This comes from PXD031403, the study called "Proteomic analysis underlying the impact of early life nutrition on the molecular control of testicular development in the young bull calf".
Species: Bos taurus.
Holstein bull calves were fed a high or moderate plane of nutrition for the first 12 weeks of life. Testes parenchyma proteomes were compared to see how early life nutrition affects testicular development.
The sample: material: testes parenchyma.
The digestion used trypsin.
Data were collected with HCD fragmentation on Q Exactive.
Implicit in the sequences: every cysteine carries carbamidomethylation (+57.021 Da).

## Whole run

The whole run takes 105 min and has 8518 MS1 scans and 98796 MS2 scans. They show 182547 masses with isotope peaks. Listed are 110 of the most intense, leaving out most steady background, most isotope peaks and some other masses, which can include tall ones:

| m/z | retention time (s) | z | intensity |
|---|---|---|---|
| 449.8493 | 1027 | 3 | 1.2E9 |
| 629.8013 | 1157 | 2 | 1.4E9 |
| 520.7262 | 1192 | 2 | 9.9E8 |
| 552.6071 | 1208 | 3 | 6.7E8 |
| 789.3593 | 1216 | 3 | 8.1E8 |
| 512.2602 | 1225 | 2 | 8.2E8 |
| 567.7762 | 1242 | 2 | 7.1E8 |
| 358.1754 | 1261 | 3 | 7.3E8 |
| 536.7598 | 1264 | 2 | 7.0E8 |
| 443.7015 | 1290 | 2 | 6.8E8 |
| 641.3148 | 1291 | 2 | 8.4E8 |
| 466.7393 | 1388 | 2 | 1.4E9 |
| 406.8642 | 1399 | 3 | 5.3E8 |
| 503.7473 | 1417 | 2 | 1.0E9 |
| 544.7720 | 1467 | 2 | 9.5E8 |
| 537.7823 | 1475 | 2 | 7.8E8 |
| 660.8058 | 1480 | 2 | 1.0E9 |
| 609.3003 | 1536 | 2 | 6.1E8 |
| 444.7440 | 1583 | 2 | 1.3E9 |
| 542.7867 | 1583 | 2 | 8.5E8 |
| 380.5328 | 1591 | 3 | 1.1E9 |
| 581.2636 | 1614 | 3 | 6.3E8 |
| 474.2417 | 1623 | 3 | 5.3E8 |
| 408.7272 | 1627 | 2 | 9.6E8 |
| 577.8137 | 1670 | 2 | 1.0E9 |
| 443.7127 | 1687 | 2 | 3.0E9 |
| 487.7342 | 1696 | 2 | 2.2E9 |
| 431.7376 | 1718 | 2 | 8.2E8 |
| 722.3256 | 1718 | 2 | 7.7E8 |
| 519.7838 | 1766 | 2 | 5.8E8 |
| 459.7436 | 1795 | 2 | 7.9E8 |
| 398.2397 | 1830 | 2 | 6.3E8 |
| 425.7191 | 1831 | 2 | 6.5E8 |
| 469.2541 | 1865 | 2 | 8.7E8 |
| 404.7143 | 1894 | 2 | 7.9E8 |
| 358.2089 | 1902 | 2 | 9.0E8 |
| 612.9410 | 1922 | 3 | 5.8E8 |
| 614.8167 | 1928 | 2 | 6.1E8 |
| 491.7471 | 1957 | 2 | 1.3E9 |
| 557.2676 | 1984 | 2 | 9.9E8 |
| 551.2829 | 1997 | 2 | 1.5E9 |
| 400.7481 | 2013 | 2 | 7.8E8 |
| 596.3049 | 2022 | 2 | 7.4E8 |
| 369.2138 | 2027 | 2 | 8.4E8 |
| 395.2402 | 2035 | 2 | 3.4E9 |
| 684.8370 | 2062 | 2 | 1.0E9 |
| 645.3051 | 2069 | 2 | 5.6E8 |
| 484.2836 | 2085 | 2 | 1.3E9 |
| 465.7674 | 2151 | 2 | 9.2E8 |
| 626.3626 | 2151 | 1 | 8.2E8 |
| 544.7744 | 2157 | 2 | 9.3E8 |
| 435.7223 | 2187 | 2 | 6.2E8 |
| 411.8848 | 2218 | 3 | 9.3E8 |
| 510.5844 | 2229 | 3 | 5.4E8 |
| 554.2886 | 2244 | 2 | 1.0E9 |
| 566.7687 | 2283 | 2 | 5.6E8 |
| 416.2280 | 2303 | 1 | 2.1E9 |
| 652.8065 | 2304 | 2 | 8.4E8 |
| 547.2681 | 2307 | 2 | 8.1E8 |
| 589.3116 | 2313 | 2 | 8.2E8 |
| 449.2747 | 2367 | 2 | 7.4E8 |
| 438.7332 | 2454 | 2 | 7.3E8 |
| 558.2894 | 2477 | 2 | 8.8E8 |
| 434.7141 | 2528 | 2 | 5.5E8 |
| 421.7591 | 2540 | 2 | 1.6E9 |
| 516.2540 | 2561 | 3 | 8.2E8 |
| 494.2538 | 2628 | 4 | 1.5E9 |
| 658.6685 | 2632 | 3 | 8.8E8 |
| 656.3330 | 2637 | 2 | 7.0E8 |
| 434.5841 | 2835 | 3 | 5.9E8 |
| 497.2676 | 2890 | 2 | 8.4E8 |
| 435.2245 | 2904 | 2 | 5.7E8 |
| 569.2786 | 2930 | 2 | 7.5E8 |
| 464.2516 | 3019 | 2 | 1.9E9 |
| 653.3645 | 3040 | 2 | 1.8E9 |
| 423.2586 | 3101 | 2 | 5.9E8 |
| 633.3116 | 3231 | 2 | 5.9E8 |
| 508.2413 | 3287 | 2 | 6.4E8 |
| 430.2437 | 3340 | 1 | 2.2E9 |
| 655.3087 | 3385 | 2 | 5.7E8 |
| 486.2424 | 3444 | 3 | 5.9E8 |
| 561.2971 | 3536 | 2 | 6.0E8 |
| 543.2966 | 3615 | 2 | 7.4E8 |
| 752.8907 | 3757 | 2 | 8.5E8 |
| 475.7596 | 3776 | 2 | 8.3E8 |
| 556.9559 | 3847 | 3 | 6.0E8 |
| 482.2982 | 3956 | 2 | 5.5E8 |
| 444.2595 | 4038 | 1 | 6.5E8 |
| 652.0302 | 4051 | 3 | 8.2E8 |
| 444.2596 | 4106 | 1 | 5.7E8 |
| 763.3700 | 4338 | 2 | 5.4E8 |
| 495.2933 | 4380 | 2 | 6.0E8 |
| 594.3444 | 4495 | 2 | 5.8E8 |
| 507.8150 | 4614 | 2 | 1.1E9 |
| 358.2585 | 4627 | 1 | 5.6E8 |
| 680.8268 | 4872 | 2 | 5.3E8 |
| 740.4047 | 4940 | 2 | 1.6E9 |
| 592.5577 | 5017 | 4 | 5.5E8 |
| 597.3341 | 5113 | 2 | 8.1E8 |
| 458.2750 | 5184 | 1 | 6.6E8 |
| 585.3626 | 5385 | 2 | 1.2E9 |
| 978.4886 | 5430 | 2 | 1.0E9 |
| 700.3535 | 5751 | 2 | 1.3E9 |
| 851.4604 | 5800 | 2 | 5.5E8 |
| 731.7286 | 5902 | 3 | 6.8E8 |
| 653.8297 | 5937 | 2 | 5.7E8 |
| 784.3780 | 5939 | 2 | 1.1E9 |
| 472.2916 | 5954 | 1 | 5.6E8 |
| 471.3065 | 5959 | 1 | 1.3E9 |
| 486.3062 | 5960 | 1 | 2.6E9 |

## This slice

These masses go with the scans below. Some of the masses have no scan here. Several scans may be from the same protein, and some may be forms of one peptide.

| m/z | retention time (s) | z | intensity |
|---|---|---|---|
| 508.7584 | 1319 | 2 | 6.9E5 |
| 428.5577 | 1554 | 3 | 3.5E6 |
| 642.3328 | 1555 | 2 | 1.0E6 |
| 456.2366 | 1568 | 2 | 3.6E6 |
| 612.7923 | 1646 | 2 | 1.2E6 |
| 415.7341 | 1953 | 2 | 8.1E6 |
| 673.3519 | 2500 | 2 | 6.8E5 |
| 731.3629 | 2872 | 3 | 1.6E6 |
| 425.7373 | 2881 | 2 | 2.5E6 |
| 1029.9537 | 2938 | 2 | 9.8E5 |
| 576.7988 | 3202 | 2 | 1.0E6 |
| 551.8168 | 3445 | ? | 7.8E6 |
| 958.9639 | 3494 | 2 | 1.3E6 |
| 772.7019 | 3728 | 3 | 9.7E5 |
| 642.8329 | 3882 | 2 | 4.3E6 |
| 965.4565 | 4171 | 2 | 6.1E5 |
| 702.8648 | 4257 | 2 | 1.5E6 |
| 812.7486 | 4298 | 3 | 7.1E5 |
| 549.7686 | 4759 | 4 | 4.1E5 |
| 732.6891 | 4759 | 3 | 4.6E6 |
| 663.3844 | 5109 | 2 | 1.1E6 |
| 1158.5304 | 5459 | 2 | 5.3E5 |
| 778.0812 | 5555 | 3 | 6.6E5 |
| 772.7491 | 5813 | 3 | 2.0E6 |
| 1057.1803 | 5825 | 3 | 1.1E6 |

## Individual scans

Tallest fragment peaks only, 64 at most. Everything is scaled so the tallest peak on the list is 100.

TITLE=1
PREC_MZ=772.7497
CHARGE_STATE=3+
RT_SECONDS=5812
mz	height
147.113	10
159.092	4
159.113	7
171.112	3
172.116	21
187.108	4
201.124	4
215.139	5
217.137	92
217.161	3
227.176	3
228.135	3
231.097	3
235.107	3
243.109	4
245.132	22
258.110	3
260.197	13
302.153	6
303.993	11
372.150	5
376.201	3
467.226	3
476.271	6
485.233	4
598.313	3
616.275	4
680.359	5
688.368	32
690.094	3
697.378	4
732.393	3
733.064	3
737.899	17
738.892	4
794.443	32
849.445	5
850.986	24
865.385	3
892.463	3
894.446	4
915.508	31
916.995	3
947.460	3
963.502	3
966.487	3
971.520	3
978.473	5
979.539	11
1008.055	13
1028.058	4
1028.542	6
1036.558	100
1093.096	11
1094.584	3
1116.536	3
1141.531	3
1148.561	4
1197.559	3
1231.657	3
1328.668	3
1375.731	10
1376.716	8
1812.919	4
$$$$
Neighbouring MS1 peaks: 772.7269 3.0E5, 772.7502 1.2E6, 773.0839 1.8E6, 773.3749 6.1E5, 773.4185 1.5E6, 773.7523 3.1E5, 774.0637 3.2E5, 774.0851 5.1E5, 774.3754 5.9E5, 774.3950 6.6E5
Annotation: 147.113 (y1), 159.113 (int(VS-CO)), 171.112 (int(LG)), 187.108 (int(VS)), 201.124 (int(TV)), 217.137 (a2), 227.176 (int(IL)), 228.135 (int(LGG)), 243.109 (int(GGQ)), 245.132 (b2), 258.110 (int(QE)), 260.197 (y2), 302.153 (b3), 372.150 (int(GGQE)), 476.271 (y4), 616.275 (b6), 688.368 (y12^2), 737.899 (y13^2), 794.443 (y14^2), 850.986 (y15^2), 915.508 (y16^2), 979.539 (y17^2), 1008.055 (y18^2), 1028.058 (y19-NH3^2), 1036.558 (y19^2), 1093.096 (y20^2), 1148.561 (y10-NH3), 1375.731 (y12)
Peptide: MLGGQEILVPLRDSMTVSELK
Conf.: 0.99
Protein: Ubiquitin-like protein ISG15 (ISG15, O02741)

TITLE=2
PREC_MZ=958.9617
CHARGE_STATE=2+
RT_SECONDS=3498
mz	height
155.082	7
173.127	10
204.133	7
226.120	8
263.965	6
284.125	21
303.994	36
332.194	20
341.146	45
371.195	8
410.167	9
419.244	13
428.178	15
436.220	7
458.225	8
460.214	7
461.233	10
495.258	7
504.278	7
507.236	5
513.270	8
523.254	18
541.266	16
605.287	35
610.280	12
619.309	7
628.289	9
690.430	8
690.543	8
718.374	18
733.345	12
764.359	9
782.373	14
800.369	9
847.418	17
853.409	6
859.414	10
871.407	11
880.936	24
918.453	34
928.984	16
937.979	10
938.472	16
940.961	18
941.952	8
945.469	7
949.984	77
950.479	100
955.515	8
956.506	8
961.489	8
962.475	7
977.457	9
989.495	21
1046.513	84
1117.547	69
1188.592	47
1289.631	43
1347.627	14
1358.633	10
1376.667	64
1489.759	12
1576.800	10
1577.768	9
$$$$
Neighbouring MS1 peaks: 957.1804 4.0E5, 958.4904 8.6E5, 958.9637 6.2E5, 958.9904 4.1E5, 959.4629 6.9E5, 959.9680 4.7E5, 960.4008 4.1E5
Annotation: 155.082 (b2), 204.133 (y2), 226.120 (b3), 284.125 (int(PAD)), 332.194 (y4), 341.146 (b4), 371.195 (int(AELG)), 410.167 (b5-H2O), 428.178 (b5), 461.233 (y5), 495.258 (y11^2), 513.270 (a6), 523.254 (b6-H2O), 541.266 (b6), 605.287 (y7), 610.280 (b7-H2O), 628.289 (b7), 718.374 (y8), 782.373 (b9-H2O), 800.369 (b9), 847.418 (y9), 853.409 (b10-H2O), 871.407 (b10), 918.453 (y10), 989.495 (y11), 1046.513 (y12), 1117.547 (y13), 1188.592 (y14), 1289.631 (y15), 1358.633 (y16-H2O), 1376.667 (y16), 1489.759 (y17), 1576.800 (y18)
Peptide: GPADSLSTAAGAAELGSEGAGK
Conf.: 0.99
Protein: Interferon regulatory factor 2 binding protein 2 (IRF2BP2, G3MXD0)

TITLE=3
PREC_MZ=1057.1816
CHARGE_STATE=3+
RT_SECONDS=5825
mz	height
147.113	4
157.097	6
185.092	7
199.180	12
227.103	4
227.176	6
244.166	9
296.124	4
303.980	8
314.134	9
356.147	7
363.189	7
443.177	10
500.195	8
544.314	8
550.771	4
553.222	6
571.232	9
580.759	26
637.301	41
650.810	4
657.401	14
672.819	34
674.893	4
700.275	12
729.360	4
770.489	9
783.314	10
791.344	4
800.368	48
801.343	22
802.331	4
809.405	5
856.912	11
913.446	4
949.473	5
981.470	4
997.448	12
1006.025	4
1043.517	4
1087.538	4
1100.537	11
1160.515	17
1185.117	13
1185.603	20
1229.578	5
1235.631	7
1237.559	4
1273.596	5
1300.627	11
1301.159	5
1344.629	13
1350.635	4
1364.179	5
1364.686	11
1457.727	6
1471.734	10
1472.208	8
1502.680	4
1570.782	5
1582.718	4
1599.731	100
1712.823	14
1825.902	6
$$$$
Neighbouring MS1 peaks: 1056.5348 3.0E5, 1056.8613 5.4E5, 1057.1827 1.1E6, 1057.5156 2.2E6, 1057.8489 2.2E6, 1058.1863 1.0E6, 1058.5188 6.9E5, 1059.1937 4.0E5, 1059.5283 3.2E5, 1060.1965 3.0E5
Annotation: 147.113 (y1), 157.097 (a2), 185.092 (b2), 199.180 (int(LL-CO)), 227.103 (int(PE)), 227.176 (int(LL)), 296.124 (b3-H2O), 314.134 (b3), 356.147 (int(PEE)), 363.189 (y3), 443.177 (b4), 500.195 (b5), 544.314 (int(PVYLA)), 550.771 (y10^2), 553.222 (b6-H2O), 571.232 (b6), 650.810 (y12^2), 657.401 (int(PVYLAL)), 700.275 (b7), 783.314 (b8-H2O), 800.368 (y15^2), 809.405 (y7), 856.912 (y16^2), 913.446 (y17^2), 997.448 (b10), 1043.517 (y9), 1100.537 (y10), 1160.515 (b11), 1185.117 (y22^2), 1229.578 (y11), 1235.631 (y23^2), 1273.596 (b12), 1300.627 (y12), 1344.629 (b13), 1364.179 (y26^2), 1364.686 (y26^2+i), 1457.727 (b14), 1502.680 (y14), 1570.782 (b15), 1582.718 (y15-NH3), 1599.731 (y15), 1712.823 (y16), 1825.902 (y17)
Peptide: SPEEGAETPVYLALLPSDAEGPHGEFISEK
Conf.: 0.80
Other candidates: PSEEGAETPVYLALLPSDAEGPHGEFISEK [0.15]
Protein: Carbonyl reductase [NADPH] 1 (CBR1, Q3SZD7), if the peptide is right

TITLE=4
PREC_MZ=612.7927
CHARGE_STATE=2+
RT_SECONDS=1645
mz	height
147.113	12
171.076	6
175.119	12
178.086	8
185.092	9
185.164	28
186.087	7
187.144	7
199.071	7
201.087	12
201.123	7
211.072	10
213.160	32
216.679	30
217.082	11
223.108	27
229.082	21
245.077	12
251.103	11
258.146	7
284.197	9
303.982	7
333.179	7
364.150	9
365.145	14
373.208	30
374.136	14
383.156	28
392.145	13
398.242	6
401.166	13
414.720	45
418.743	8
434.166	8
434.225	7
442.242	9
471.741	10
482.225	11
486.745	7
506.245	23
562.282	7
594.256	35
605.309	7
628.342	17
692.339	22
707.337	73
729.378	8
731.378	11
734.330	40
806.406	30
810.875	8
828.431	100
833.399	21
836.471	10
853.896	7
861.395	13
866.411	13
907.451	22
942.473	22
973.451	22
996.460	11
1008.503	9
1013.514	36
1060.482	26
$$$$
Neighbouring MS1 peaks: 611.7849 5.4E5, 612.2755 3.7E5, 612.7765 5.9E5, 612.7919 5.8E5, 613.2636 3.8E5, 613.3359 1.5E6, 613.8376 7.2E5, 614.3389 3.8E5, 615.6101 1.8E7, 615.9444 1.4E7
Annotation: 147.113 (y1), 199.071 (b2-H2O), 217.082 (b2), 258.146 (y2-H2O), 333.179 (y3), 401.166 (b4-H2O), 434.225 (y4), 594.256 (y5), 707.337 (y6), 806.406 (y7), 907.451 (y8), 1008.503 (y9)
Peptide: ESTTVICTGEK
Conf.: 0.99
Protein: PHD finger protein 3 (PHF3, A0AAA9T2E9)
Probable co-eluting peptide: VLANPGNSQVAR, charge 2, m/z 613.34; its peaks: 175.119 (y1), 213.160 (b2), 284.197 (b3), 398.242 (b4), 731.378 (y7), 828.431 (y8), 942.473 (y9), 1013.514 (y10)

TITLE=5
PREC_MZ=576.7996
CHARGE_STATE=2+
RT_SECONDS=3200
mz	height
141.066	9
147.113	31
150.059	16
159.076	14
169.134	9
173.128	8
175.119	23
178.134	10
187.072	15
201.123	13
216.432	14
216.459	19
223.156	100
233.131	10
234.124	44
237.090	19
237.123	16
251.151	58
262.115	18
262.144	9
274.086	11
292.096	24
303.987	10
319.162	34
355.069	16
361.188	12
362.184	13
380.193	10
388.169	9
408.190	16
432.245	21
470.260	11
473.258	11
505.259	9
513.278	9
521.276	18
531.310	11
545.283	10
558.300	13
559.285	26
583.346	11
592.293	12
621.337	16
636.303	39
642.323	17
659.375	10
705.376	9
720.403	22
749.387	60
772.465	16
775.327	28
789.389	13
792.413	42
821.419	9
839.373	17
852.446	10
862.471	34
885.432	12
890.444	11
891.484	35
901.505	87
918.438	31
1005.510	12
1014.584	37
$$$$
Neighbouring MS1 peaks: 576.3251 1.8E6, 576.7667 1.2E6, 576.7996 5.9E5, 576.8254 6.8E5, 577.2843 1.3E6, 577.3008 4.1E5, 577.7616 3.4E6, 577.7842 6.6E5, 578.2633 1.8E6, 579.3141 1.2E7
Annotation: 147.113 (y1), 234.124 (a2), 262.115 (b2), 262.144 (y2), 361.188 (b3), 505.259 (y5), 592.293 (y6), 705.376 (y7), 792.413 (y8), 891.484 (y9)
Peptide: NFVSLSGSVDK
Conf.: 0.99
Protein: PHD finger protein 3 (PHF3, A0AAA9T2E9)
Probable co-eluting peptide: HIEIQVLGDK, charge 2, m/z 576.32; its peaks: 251.151 (b2), 319.162 (y3), 380.193 (b3), 432.245 (y4), 531.310 (y5), 621.337 (b5), 659.375 (y6), 720.403 (b6), 901.505 (y8), 1014.584 (y9)

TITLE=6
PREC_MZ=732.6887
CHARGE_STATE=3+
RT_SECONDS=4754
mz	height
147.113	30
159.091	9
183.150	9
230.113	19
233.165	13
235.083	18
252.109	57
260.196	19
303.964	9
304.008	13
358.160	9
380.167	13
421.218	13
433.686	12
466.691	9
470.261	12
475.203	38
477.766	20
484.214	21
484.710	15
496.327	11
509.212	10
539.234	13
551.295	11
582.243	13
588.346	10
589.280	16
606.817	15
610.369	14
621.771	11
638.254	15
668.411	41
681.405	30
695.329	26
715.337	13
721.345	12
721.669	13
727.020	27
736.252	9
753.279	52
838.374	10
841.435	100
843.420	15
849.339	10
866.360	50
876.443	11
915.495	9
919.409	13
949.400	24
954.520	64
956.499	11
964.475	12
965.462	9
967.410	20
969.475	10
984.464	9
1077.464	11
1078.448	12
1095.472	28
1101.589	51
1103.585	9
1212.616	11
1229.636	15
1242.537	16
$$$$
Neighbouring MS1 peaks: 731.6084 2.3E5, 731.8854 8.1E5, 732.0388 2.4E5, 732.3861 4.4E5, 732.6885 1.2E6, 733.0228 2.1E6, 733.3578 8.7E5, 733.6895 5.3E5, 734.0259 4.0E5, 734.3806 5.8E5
Annotation: 147.113 (y1), 230.113 (int(TQ)), 235.083 (b2-NH3), 252.109 (b2), 260.196 (y2), 358.160 (int(EDL)), 380.167 (b3), 421.218 (y7^2), 433.686 (b7^2), 475.203 (b8-H2O^2), 477.766 (y8^2), 484.214 (b8^2), 496.327 (y4), 509.212 (b4), 539.234 (b9-H2O^2), 551.295 (y9^2), 606.817 (y10-NH3^2), 610.369 (y5), 621.771 (b10^2), 638.254 (b5), 681.405 (y6), 727.020 (p-NH3^3), 736.252 (b6-NH3), 753.279 (b6), 838.374 (a7), 841.435 (y7), 849.339 (b7-NH3), 866.360 (b7), 919.409 (b15^2), 949.400 (b8-H2O), 954.520 (y8), 964.475 (y16-NH3^2), 967.410 (b8), 1077.464 (b9-H2O), 1078.448 (b9-NH3), 1095.472 (b9), 1101.589 (y9), 1212.616 (y10-NH3), 1229.636 (y10), 1242.537 (b10)
Peptide: NHQEEDLTQFLCANHVLK
Conf.: 0.99
Protein: Protein canopy homolog 3 (CNPY3, Q0P5N1)

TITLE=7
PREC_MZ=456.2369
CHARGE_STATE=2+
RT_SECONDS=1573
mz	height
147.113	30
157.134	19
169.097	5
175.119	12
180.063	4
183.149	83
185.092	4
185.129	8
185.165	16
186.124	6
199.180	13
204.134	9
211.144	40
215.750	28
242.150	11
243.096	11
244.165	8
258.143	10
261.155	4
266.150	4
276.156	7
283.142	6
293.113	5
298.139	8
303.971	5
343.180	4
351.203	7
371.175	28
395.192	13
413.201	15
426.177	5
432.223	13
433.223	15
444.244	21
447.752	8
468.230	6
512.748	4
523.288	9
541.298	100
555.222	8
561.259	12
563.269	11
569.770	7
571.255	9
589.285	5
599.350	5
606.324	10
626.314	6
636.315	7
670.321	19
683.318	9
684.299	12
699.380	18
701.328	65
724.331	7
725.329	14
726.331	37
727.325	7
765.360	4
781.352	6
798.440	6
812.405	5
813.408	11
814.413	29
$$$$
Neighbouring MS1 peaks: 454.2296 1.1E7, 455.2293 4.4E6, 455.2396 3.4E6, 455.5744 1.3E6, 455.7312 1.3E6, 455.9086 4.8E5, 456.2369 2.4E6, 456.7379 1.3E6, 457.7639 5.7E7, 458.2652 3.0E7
Annotation: 147.113 (y1), 242.150 (b2), 261.155 (y2), 571.255 (y4), 606.324 (y5-CH4SO), 670.321 (y5), 765.360 (b6), 781.352 (y6-NH3)
Peptide: LQVYM[Oxidation]NK
Conf.: 0.90
Protein: Armadillo repeat containing X-linked 2 (ARMCX2, Q1RMT5)

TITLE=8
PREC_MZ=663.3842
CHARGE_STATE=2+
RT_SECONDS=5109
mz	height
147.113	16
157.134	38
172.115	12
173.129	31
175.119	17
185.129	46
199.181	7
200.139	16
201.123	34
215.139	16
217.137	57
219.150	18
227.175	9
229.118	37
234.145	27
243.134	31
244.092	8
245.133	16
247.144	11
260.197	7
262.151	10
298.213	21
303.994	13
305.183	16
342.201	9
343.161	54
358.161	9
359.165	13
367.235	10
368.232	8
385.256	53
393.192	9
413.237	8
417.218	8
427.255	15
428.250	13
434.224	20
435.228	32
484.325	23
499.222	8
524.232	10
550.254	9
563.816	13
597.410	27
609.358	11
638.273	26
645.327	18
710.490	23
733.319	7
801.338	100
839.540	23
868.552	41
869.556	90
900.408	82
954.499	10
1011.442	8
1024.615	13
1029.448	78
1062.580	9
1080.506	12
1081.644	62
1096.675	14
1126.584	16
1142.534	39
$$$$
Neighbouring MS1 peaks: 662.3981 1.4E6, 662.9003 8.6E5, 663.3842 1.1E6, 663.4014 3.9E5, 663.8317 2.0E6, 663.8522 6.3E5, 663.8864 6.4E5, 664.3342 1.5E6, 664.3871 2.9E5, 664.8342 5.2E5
Annotation: 175.119 (y1), 217.137 (a2), 245.133 (b2), 368.232 (y3-NH3), 385.256 (y3), 484.325 (y4), 597.410 (y5), 710.490 (y6), 839.540 (y7), 1024.615 (y9), 1081.644 (y10)
Peptide: MLGGQEILVPLR
Conf.: 0.99
Protein: Ubiquitin-like protein ISG15 (ISG15, O02741)
Probable co-eluting peptide: ALLEVYNMMSR, charge 2, m/z 663.83; its peaks: 185.129 (b2), 262.151 (y2), 298.213 (b3), 393.192 (y3), 427.255 (b4), 524.232 (y4), 638.273 (y5), 801.338 (y6), 900.408 (y7), 1029.448 (y8), 1142.534 (y9)

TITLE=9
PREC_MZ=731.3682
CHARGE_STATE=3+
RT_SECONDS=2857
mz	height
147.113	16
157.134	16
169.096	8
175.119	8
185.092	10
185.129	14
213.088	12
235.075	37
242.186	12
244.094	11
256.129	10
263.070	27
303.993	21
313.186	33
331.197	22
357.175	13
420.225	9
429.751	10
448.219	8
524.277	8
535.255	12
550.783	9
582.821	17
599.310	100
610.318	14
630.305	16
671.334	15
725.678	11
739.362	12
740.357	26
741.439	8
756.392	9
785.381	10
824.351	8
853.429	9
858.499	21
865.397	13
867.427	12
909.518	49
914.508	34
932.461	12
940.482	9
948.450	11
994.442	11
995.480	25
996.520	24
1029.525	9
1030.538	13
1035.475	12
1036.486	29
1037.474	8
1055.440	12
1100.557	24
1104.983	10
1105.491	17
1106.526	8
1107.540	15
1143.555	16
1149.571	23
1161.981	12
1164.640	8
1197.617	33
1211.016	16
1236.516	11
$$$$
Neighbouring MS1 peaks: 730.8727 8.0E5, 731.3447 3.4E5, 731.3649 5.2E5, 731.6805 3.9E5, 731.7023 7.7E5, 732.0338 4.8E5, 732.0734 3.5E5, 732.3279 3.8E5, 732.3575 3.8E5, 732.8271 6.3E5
Annotation: 147.113 (y1), 550.783 (y11^2), 599.310 (y12^2), 610.318 (b7), 739.362 (b8), 867.427 (b9), 932.461 (y9), 995.480 (b10), 1100.557 (y11), 1197.617 (y12)
Peptide: VPVGGAEEQQPPAGAEELASQK
Conf.: 0.90
Protein: Pre-mRNA-splicing factor SYF2 (SYF2, F1N607)

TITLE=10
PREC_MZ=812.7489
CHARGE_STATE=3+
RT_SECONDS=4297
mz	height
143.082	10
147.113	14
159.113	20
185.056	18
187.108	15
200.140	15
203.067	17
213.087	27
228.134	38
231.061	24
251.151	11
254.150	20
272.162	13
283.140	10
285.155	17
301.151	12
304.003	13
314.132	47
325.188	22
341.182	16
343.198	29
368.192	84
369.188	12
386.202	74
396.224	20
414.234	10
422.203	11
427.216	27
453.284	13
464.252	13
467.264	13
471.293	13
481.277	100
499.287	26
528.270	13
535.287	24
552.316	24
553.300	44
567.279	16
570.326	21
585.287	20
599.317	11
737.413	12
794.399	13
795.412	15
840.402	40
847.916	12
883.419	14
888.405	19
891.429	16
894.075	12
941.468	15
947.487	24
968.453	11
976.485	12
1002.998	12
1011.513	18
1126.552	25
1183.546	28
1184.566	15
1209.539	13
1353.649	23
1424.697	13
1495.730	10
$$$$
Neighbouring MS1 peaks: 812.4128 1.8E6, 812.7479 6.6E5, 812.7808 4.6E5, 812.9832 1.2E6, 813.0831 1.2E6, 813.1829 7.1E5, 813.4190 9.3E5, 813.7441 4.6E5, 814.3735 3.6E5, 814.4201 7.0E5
Annotation: 143.082 (b2), 147.113 (y1), 228.134 (int(GLG)), 254.150 (int(ASL-H2O)), 272.162 (int(ASL)), 283.140 (b4-H2O), 285.155 (int(AAAA)), 301.151 (b4), 343.198 (int(AASL)), 368.192 (int(AQPA)), 396.224 (b5-H2O), 414.234 (b5), 467.264 (b6-H2O), 840.402 (y8), 847.916 (y19^2), 891.429 (y20^2), 968.453 (y9), 976.485 (y22^2), 1002.998 (y23-H2O^2), 1183.546 (y12), 1353.649 (y14), 1424.697 (y15), 1495.730 (y16)
Peptide: AAASLAAVSGAAAAGLGSAQPAEMGAHK
Conf.: 0.99
Protein: Interferon regulatory factor 2 binding protein 2 (IRF2BP2, G3MXD0)

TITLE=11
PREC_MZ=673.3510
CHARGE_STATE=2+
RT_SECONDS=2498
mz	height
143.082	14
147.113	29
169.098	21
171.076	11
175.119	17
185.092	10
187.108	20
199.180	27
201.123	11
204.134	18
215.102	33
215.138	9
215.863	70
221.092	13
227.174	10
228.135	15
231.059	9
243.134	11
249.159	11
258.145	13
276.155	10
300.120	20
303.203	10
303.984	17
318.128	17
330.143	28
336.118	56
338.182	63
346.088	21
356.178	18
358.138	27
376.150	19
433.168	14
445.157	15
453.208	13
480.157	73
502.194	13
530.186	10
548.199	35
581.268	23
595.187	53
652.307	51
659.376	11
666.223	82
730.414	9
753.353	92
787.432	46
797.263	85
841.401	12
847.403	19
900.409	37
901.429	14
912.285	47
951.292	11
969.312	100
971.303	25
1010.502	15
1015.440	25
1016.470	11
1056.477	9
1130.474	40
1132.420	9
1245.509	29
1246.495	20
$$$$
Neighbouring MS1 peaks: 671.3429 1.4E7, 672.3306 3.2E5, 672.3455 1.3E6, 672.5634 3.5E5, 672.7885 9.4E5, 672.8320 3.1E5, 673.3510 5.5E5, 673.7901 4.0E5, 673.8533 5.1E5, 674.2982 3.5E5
Annotation: 143.082 (b2), 147.113 (y1), 187.108 (y2-NH3), 204.134 (y2), 303.203 (y3), 659.376 (y7), 730.414 (y8), 787.432 (y9)
Peptide: AASTDLGAGEAVVGK
Conf.: 0.90
Protein: R3H domain containing 1 (R3HDM1, A0A3Q1LPS2)
Probable co-eluting peptide: VDDDFTAQDYR, charge 2, m/z 672.79; its peaks: 175.119 (y1), 215.102 (b2), 338.182 (y2), 445.157 (b4), 453.208 (y3), 581.268 (y4), 652.307 (y5), 753.353 (y6), 1130.474 (y9), 1245.509 (y10)

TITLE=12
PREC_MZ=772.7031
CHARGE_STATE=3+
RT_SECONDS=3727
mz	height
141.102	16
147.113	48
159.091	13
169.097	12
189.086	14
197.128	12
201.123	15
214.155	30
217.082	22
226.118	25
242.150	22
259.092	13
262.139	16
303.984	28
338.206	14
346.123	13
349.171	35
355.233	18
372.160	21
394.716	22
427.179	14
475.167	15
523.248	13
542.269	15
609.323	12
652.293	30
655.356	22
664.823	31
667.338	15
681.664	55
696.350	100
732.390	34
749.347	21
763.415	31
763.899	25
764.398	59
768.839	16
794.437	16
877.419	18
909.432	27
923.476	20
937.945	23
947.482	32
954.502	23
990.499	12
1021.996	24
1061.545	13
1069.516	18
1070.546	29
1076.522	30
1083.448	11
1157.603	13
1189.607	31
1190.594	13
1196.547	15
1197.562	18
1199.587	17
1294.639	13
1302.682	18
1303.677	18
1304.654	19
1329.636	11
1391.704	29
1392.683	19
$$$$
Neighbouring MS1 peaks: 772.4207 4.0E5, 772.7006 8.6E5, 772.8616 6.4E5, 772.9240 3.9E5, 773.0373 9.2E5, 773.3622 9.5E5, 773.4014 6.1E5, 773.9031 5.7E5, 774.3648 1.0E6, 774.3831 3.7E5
Annotation: 159.091 (immonium W), 226.118 (int(PAG)), 523.248 (int(PAGPAE)), 542.269 (y4), 655.356 (y5), 681.664 (y19^3), 696.350 (y12^2), 909.432 (y16^2), 937.945 (y17^2), 954.502 (y8), 1021.996 (y19^2), 1069.516 (y9), 1294.639 (y11), 1391.704 (y12)
Peptide: WSPAGPAEEPPQDGELLEHTR
Conf.: 0.90
Protein: Calmodulin regulated spectrin associated protein family member 2 (CAMSAP2, G5E5A1)
Probable co-eluting peptide: QLLLESQSQLDAAK, charge 2, m/z 772.42; its peaks: 147.113 (y1), 242.150 (b2), 355.233 (b3), 732.390 (y7), 947.482 (y9), 1076.522 (y10), 1189.607 (y11), 1302.682 (y12)

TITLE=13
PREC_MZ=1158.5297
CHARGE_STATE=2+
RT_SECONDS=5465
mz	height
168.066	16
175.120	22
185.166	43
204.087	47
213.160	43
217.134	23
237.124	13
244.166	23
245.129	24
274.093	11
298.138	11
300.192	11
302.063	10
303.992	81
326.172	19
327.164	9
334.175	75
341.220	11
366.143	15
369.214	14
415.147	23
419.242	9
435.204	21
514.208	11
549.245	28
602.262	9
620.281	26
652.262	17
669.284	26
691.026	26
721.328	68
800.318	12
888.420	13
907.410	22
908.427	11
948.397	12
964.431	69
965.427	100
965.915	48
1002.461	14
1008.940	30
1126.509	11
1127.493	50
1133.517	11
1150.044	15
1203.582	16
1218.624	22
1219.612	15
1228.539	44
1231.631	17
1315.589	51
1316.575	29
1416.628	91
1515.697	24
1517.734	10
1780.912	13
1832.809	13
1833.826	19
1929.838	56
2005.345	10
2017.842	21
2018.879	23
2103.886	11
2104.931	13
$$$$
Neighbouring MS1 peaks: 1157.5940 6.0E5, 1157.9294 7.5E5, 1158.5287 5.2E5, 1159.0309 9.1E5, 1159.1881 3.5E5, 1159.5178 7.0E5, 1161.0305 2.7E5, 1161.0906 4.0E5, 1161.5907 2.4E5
Annotation: nothing assigned
Peptide: no peptide assigned

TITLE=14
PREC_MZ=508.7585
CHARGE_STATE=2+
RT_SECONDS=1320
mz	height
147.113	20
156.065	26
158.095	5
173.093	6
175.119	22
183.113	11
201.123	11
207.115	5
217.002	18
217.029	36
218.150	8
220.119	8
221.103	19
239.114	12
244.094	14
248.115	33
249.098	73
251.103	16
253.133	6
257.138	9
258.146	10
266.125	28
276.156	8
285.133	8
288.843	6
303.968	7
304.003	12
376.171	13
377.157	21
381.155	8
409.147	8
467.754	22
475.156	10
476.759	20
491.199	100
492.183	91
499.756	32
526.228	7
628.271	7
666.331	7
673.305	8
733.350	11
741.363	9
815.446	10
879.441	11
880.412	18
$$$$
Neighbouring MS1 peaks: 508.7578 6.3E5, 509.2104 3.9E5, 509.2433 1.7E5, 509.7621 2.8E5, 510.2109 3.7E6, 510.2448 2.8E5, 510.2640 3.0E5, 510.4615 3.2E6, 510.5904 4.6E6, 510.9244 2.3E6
Annotation: 147.113 (y1), 221.103 (b2-H2O), 239.114 (b2), 258.146 (y2-H2O), 276.156 (y2), 476.759 (p-CH4SO^2), 499.756 (p-H2O^2), 628.271 (b5), 741.363 (b6), 815.446 (y7-CH4SO), 879.441 (y7)
Peptide: HTIEM[Oxidation]IEK
Conf.: 0.99
Protein: PHD finger protein 3 (PHF3, A0AAA9T2E9)

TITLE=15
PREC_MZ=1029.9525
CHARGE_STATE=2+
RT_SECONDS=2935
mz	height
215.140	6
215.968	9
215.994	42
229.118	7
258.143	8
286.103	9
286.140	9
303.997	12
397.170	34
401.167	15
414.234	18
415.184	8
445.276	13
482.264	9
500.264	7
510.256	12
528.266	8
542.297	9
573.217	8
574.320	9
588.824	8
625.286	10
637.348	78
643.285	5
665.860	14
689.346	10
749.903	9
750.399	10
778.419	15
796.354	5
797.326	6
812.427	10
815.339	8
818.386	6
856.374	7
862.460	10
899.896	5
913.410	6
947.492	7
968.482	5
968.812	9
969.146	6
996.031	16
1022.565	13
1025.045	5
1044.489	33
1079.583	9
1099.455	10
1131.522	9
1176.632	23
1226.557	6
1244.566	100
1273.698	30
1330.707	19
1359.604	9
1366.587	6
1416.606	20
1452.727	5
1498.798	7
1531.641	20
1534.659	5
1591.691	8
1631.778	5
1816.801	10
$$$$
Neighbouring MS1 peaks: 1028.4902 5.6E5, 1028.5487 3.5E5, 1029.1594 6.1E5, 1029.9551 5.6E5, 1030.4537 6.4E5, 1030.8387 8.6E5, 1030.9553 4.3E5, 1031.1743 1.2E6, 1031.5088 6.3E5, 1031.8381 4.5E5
Annotation: 215.140 (a2), 229.118 (int(DL)), 258.143 (y2-NH3), 286.103 (int(GDP[Oxidation])), 286.140 (int(LGD)), 397.170 (b4-H2O), 401.167 (int(GDLD)), 415.184 (b4), 445.276 (y4), 510.256 (b5-H2O), 528.266 (b5), 574.320 (y5), 625.286 (b6-H2O), 643.285 (b6), 689.346 (y6), 797.326 (b8-H2O), 815.339 (b8), 818.386 (y7), 899.896 (y17-H2O^2), 1044.489 (y9), 1131.522 (y10), 1226.557 (y11-H2O), 1244.566 (y11), 1359.604 (y12), 1416.606 (y13), 1531.641 (y14), 1816.801 (y17)
Peptide: ELGDLDGDP[Oxidation]SPEEDEGIQK
Conf.: 0.90
Protein: Protein canopy homolog 3 (CNPY3, Q0P5N1)

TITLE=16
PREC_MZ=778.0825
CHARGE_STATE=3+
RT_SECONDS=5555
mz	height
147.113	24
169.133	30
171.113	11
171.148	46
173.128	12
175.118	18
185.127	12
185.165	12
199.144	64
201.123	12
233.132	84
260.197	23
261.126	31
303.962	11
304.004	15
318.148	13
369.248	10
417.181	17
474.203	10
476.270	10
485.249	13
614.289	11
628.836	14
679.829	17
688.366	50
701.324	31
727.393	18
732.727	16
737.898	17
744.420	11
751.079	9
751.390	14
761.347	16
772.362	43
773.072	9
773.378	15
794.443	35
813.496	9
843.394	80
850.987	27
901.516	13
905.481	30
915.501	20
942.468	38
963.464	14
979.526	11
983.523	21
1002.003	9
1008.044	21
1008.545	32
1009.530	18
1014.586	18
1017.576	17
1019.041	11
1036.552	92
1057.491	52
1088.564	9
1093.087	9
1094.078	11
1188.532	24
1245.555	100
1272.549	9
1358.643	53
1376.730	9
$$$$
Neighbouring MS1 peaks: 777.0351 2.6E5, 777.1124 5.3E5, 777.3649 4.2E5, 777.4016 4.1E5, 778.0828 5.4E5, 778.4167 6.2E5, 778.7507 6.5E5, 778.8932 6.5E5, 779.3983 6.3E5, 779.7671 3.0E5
Compared with scan 1, this peptide measures about 16.00 Da heavier. Recurring here: that scan's y13^2, y14^2, y15^2, y16^2, y17^2, y18^2, y19^2 and y20^2. Shifted by that mass: scan 1's b2 to 261.126, b3 to 318.148.
Annotation: 147.113 (y1), 233.132 (a2), 260.197 (y2), 261.126 (b2), 318.148 (b3), 476.270 (y4), 688.366 (y12^2), 737.898 (y13^2), 794.443 (y14^2), 850.987 (y15^2), 915.501 (y16^2), 979.526 (y17^2), 1008.044 (y18^2), 1008.545 (y18^2+i), 1036.552 (y19^2), 1093.087 (y20^2)
Peptide: M[Oxidation]LGGQEILVPLRDSMTVSELK
Conf.: 0.99
Protein: Ubiquitin-like protein ISG15 (ISG15, O02741)
Probable co-eluting peptide: VVIGMDVAASEFYR, charge 2, m/z 778.89; its peaks: 175.118 (y1), 199.144 (b2), 369.248 (b4), 485.249 (y3), 614.289 (y4), 701.324 (y5), 772.362 (y6), 843.394 (y7), 942.468 (y8), 1057.491 (y9), 1188.532 (y10), 1245.555 (y11), 1358.643 (y12)

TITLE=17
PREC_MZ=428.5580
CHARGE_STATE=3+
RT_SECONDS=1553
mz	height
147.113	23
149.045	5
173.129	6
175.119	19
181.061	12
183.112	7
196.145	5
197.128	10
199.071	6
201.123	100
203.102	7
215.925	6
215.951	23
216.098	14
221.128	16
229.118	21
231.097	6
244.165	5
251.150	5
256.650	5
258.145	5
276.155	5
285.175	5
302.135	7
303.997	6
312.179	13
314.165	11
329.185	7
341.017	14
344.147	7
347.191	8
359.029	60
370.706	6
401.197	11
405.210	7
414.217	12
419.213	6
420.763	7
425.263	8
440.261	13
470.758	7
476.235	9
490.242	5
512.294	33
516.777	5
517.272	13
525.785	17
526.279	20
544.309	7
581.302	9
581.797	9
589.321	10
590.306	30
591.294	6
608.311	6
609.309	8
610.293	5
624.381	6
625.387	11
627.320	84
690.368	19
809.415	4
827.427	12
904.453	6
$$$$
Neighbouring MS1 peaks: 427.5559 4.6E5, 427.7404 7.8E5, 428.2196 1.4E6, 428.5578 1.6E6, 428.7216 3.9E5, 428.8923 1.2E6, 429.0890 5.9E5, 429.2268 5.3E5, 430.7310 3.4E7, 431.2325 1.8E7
Annotation: 147.113 (y1), 199.071 (b2-NH3), 216.098 (b2), 258.145 (y2-H2O), 276.155 (y2), 329.185 (y3-H2O), 347.191 (y3), 405.210 (y7-H2O^2), 414.217 (y7^2), 470.758 (y8^2), 476.235 (y4), 525.785 (y9-H2O^2), 526.279 (y9-NH3^2), 589.321 (y5), 590.306 (y10-NH3^2), 690.368 (y6), 809.415 (y7-H2O), 827.427 (y7)
Peptide: SQQLHTLEAEK
Conf.: 0.99
Protein: Phosphodiesterase 4D interacting protein (PDE4DIP, A0A3Q1LKW4)
Probable co-eluting peptide: DLDSLHR, charge 2, m/z 428.22; its peaks: 175.119 (y1), 229.118 (b2), 312.179 (y2), 344.147 (b3), 425.263 (y3), 512.294 (y4), 627.320 (y5)

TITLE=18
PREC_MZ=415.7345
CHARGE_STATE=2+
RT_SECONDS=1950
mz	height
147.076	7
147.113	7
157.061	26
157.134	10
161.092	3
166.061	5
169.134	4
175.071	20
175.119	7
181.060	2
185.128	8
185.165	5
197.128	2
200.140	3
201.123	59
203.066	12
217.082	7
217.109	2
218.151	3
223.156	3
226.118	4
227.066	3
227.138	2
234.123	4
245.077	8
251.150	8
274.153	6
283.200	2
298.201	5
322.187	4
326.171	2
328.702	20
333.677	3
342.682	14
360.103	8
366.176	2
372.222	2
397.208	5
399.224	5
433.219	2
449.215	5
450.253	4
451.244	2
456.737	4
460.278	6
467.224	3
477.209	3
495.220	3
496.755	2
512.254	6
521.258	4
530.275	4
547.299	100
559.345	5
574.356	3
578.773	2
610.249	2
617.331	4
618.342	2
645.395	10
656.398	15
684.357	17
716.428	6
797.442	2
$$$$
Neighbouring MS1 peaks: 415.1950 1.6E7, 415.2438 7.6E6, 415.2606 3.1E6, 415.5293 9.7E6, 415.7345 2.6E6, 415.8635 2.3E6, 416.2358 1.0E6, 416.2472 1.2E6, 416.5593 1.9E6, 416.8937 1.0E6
Annotation: 147.076 (a2), 147.113 (y1), 157.061 (b2-H2O), 175.071 (b2), 326.171 (int(PVE)), 328.702 (y6^2), 372.222 (y7^2), 397.208 (int(PVEA)), 460.278 (y4), 559.345 (y5), 656.398 (y6), 684.357 (b7)
Peptide: SSPVEALK
Conf.: 0.98
Protein: Anamorsin (CIAPIN1, Q5EAC7)

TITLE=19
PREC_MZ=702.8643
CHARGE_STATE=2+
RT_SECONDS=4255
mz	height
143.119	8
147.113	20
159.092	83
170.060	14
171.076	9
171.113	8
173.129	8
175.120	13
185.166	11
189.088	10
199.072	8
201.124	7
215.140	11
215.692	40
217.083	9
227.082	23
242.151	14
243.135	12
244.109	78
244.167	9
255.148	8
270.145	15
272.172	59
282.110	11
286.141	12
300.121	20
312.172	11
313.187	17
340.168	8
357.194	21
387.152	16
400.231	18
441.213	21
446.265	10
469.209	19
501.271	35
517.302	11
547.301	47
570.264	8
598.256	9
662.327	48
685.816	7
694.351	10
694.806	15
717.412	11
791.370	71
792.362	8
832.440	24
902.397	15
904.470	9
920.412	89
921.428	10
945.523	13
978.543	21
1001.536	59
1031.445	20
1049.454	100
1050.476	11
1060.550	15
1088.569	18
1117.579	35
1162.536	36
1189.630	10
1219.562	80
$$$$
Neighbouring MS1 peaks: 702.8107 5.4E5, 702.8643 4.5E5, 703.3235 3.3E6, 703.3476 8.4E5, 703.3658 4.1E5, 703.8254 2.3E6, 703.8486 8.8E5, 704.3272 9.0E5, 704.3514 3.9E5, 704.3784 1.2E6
Annotation: 147.113 (y1), 270.145 (b3-H2O), 446.265 (y4), 517.302 (y5), 694.351 (p-NH3^2), 717.412 (y7), 832.440 (y8), 1060.550 (y10), 1117.579 (y11)
Peptide: SSLGEVDTVAGLEK
Conf.: 0.90
Protein: Phosphodiesterase 4D interacting protein (PDE4DIP, A0A3Q1LKW4)
Probable co-eluting peptide: WGLEEEDFQPR, charge 2, m/z 703.32; its peaks: 175.120 (y1), 244.109 (b2), 272.172 (y2), 357.194 (b3), 400.231 (y3), 547.301 (y4), 662.327 (y5), 791.370 (y6), 920.412 (y7), 1049.454 (y8), 1162.536 (y9), 1219.562 (y10)

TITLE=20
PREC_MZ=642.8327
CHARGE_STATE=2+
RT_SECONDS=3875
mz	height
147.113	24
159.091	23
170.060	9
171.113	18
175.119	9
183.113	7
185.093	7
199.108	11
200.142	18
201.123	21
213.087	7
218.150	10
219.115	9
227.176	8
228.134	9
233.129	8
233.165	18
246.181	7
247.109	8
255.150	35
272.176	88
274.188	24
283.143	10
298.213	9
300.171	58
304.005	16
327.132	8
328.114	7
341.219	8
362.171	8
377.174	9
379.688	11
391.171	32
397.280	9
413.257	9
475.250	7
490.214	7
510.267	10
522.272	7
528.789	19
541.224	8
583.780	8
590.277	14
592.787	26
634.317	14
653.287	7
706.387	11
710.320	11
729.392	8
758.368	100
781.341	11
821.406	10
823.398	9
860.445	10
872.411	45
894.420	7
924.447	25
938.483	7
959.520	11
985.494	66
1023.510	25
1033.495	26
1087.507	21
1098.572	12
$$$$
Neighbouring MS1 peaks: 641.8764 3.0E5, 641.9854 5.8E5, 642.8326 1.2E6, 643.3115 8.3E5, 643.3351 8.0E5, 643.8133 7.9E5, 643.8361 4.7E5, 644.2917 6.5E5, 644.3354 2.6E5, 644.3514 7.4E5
Annotation: 147.113 (y1), 159.091 (immonium W), 201.123 (y2-NH3), 218.150 (y2), 227.176 (int(LL)), 228.134 (int(LN)), 272.176 (a2), 300.171 (b2), 341.219 (int(LLN)), 379.688 (y7^2), 413.257 (b3), 475.250 (y4), 510.267 (b4-NH3), 541.224 (int(PADQE)), 590.277 (y5), 634.317 (p-NH3^2), 758.368 (y7), 872.411 (y8), 985.494 (y9), 1098.572 (y10)
Peptide: WLLNPADQEAK
Conf.: 0.99
Protein: Large ribosomal subunit protein uL30m (MRPL30, Q58DV5)
Probable co-eluting peptide: TPYTIM[Oxidation]FGPDK, charge 2, m/z 643.31; its peaks: 199.108 (b2), 362.171 (b3), 710.320 (y6), 823.398 (y7), 924.447 (y8), 1087.507 (y9)

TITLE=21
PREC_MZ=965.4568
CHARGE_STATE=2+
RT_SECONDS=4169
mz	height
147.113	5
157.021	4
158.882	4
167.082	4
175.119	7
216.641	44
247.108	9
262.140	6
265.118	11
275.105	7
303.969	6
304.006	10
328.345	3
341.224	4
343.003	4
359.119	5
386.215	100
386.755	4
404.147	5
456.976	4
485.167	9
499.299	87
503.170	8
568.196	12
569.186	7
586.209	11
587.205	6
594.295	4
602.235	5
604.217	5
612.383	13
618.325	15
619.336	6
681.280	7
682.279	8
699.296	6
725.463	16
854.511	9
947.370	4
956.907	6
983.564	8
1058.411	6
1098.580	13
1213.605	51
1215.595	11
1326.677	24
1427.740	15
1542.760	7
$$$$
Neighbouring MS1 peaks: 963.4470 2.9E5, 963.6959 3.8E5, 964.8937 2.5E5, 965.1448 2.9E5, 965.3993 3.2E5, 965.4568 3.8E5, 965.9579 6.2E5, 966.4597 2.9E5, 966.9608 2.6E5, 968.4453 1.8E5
Annotation: 175.119 (y1), 386.215 (y3), 485.167 (b5-H2O), 499.299 (y4), 503.170 (b5), 586.209 (b6-H2O), 604.217 (b6), 612.383 (y5), 699.296 (b7-H2O), 725.463 (y6), 854.511 (y7), 947.370 (b9), 983.564 (y8), 1098.580 (y9), 1213.605 (y10), 1326.677 (y11), 1427.740 (y12), 1542.760 (y13)
Peptide: ESGNDTIDDEELILPNR
Conf.: 0.99
Protein: PHD finger protein 3 (PHF3, A0AAA9T2E9)

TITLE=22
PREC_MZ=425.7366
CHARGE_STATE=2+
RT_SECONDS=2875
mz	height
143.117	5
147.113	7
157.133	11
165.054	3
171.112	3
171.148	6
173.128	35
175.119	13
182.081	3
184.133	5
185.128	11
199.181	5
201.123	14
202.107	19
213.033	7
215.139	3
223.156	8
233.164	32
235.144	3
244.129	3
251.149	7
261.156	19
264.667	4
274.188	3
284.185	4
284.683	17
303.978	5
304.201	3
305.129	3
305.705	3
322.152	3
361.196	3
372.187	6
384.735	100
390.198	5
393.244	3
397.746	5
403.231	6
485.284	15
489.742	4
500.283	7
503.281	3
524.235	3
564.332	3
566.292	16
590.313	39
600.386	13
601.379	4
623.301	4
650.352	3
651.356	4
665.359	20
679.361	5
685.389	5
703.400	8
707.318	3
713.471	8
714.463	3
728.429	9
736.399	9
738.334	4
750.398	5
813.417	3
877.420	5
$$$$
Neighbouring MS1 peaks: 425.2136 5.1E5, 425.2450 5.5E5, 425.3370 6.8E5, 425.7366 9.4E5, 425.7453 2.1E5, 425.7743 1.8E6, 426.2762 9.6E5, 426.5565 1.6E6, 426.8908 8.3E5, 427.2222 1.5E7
Annotation: 147.113 (y1), 233.164 (a2), 244.129 (y2-NH3), 261.156 (b2), 372.187 (y3-H2O), 390.198 (y3), 503.281 (y4), 590.313 (b5), 685.389 (y6-H2O), 703.400 (y6)
Peptide: FLSLENK
Conf.: 0.99
Protein: Nucleolar protein 7 (NOL7, Q3SZ46)

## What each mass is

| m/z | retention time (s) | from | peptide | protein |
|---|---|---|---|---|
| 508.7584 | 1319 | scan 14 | HTIEM[Oxidation]IEK | PHF3 |
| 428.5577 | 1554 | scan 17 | SQQLHTLEAEK | PDE4DIP |
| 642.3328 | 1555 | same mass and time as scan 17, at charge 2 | SQQLHTLEAEK | PDE4DIP |
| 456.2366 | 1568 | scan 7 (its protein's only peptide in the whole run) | LQVYM[Oxidation]NK | ARMCX2 (rests on one peptide) |
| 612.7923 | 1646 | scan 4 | ESTTVICTGEK | PHF3 |
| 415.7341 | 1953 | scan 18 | SSPVEALK | CIAPIN1 |
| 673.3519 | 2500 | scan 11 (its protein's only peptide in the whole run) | AASTDLGAGEAVVGK | R3HDM1 (rests on one peptide) |
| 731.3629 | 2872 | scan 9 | VPVGGAEEQQPPAGAEELASQK | SYF2 |
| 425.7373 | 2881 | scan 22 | FLSLENK | NOL7 |
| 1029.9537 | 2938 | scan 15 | ELGDLDGDP[Oxidation]SPEEDEGIQK | CNPY3 |
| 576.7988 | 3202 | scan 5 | NFVSLSGSVDK | PHF3 |
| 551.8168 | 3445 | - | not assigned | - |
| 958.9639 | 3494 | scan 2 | GPADSLSTAAGAAELGSEGAGK | IRF2BP2 |
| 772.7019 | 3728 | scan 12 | WSPAGPAEEPPQDGELLEHTR | CAMSAP2 |
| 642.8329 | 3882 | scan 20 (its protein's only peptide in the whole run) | WLLNPADQEAK | MRPL30 (rests on one peptide) |
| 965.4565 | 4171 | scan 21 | ESGNDTIDDEELILPNR | PHF3 |
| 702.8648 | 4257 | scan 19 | SSLGEVDTVAGLEK | PDE4DIP |
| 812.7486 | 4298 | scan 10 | AAASLAAVSGAAAAGLGSAQPAEMGAHK | IRF2BP2 |
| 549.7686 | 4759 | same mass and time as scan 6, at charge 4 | NHQEEDLTQFLCANHVLK | CNPY3 |
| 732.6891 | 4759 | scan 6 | NHQEEDLTQFLCANHVLK | CNPY3 |
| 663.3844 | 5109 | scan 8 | MLGGQEILVPLR | ISG15 |
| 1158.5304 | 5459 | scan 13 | not assigned | - |
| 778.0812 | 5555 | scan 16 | M[Oxidation]LGGQEILVPLRDSMTVSELK | ISG15 |
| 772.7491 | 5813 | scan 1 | MLGGQEILVPLRDSMTVSELK | ISG15 |
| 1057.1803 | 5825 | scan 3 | SPEEGAETPVYLALLPSDAEGPHGEFISEK (uncertain) | CBR1, if the peptide is right |

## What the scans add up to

- Scans 1, 8 and 16: 2 peptides of Ubiquitin-like protein ISG15 (ISG15, O02741). These scans cover residues 9-29 of its 154 residues.
- Scans 2 and 10: 2 peptides of Interferon regulatory factor 2 binding protein 2 (IRF2BP2, G3MXD0). These scans cover residues 210-237 and 269-290 of its 588 residues.
- Scans 4, 5, 14 and 21: 4 peptides of PHD finger protein 3 (PHF3, A0AAA9T2E9). These scans cover residues 188-204, 438-448, 962-972 and 1117-1124 of its 2117 residues.
- Scans 6 and 15: 2 peptides of Protein canopy homolog 3 (CNPY3, Q0P5N1). These scans cover residues 189-206 and 252-270 of its 282 residues.
- Scans 17 and 19: 2 peptides of Phosphodiesterase 4D interacting protein (PDE4DIP, A0A3Q1LKW4). These scans cover residues 577-587 and 903-916 of its 2520 residues.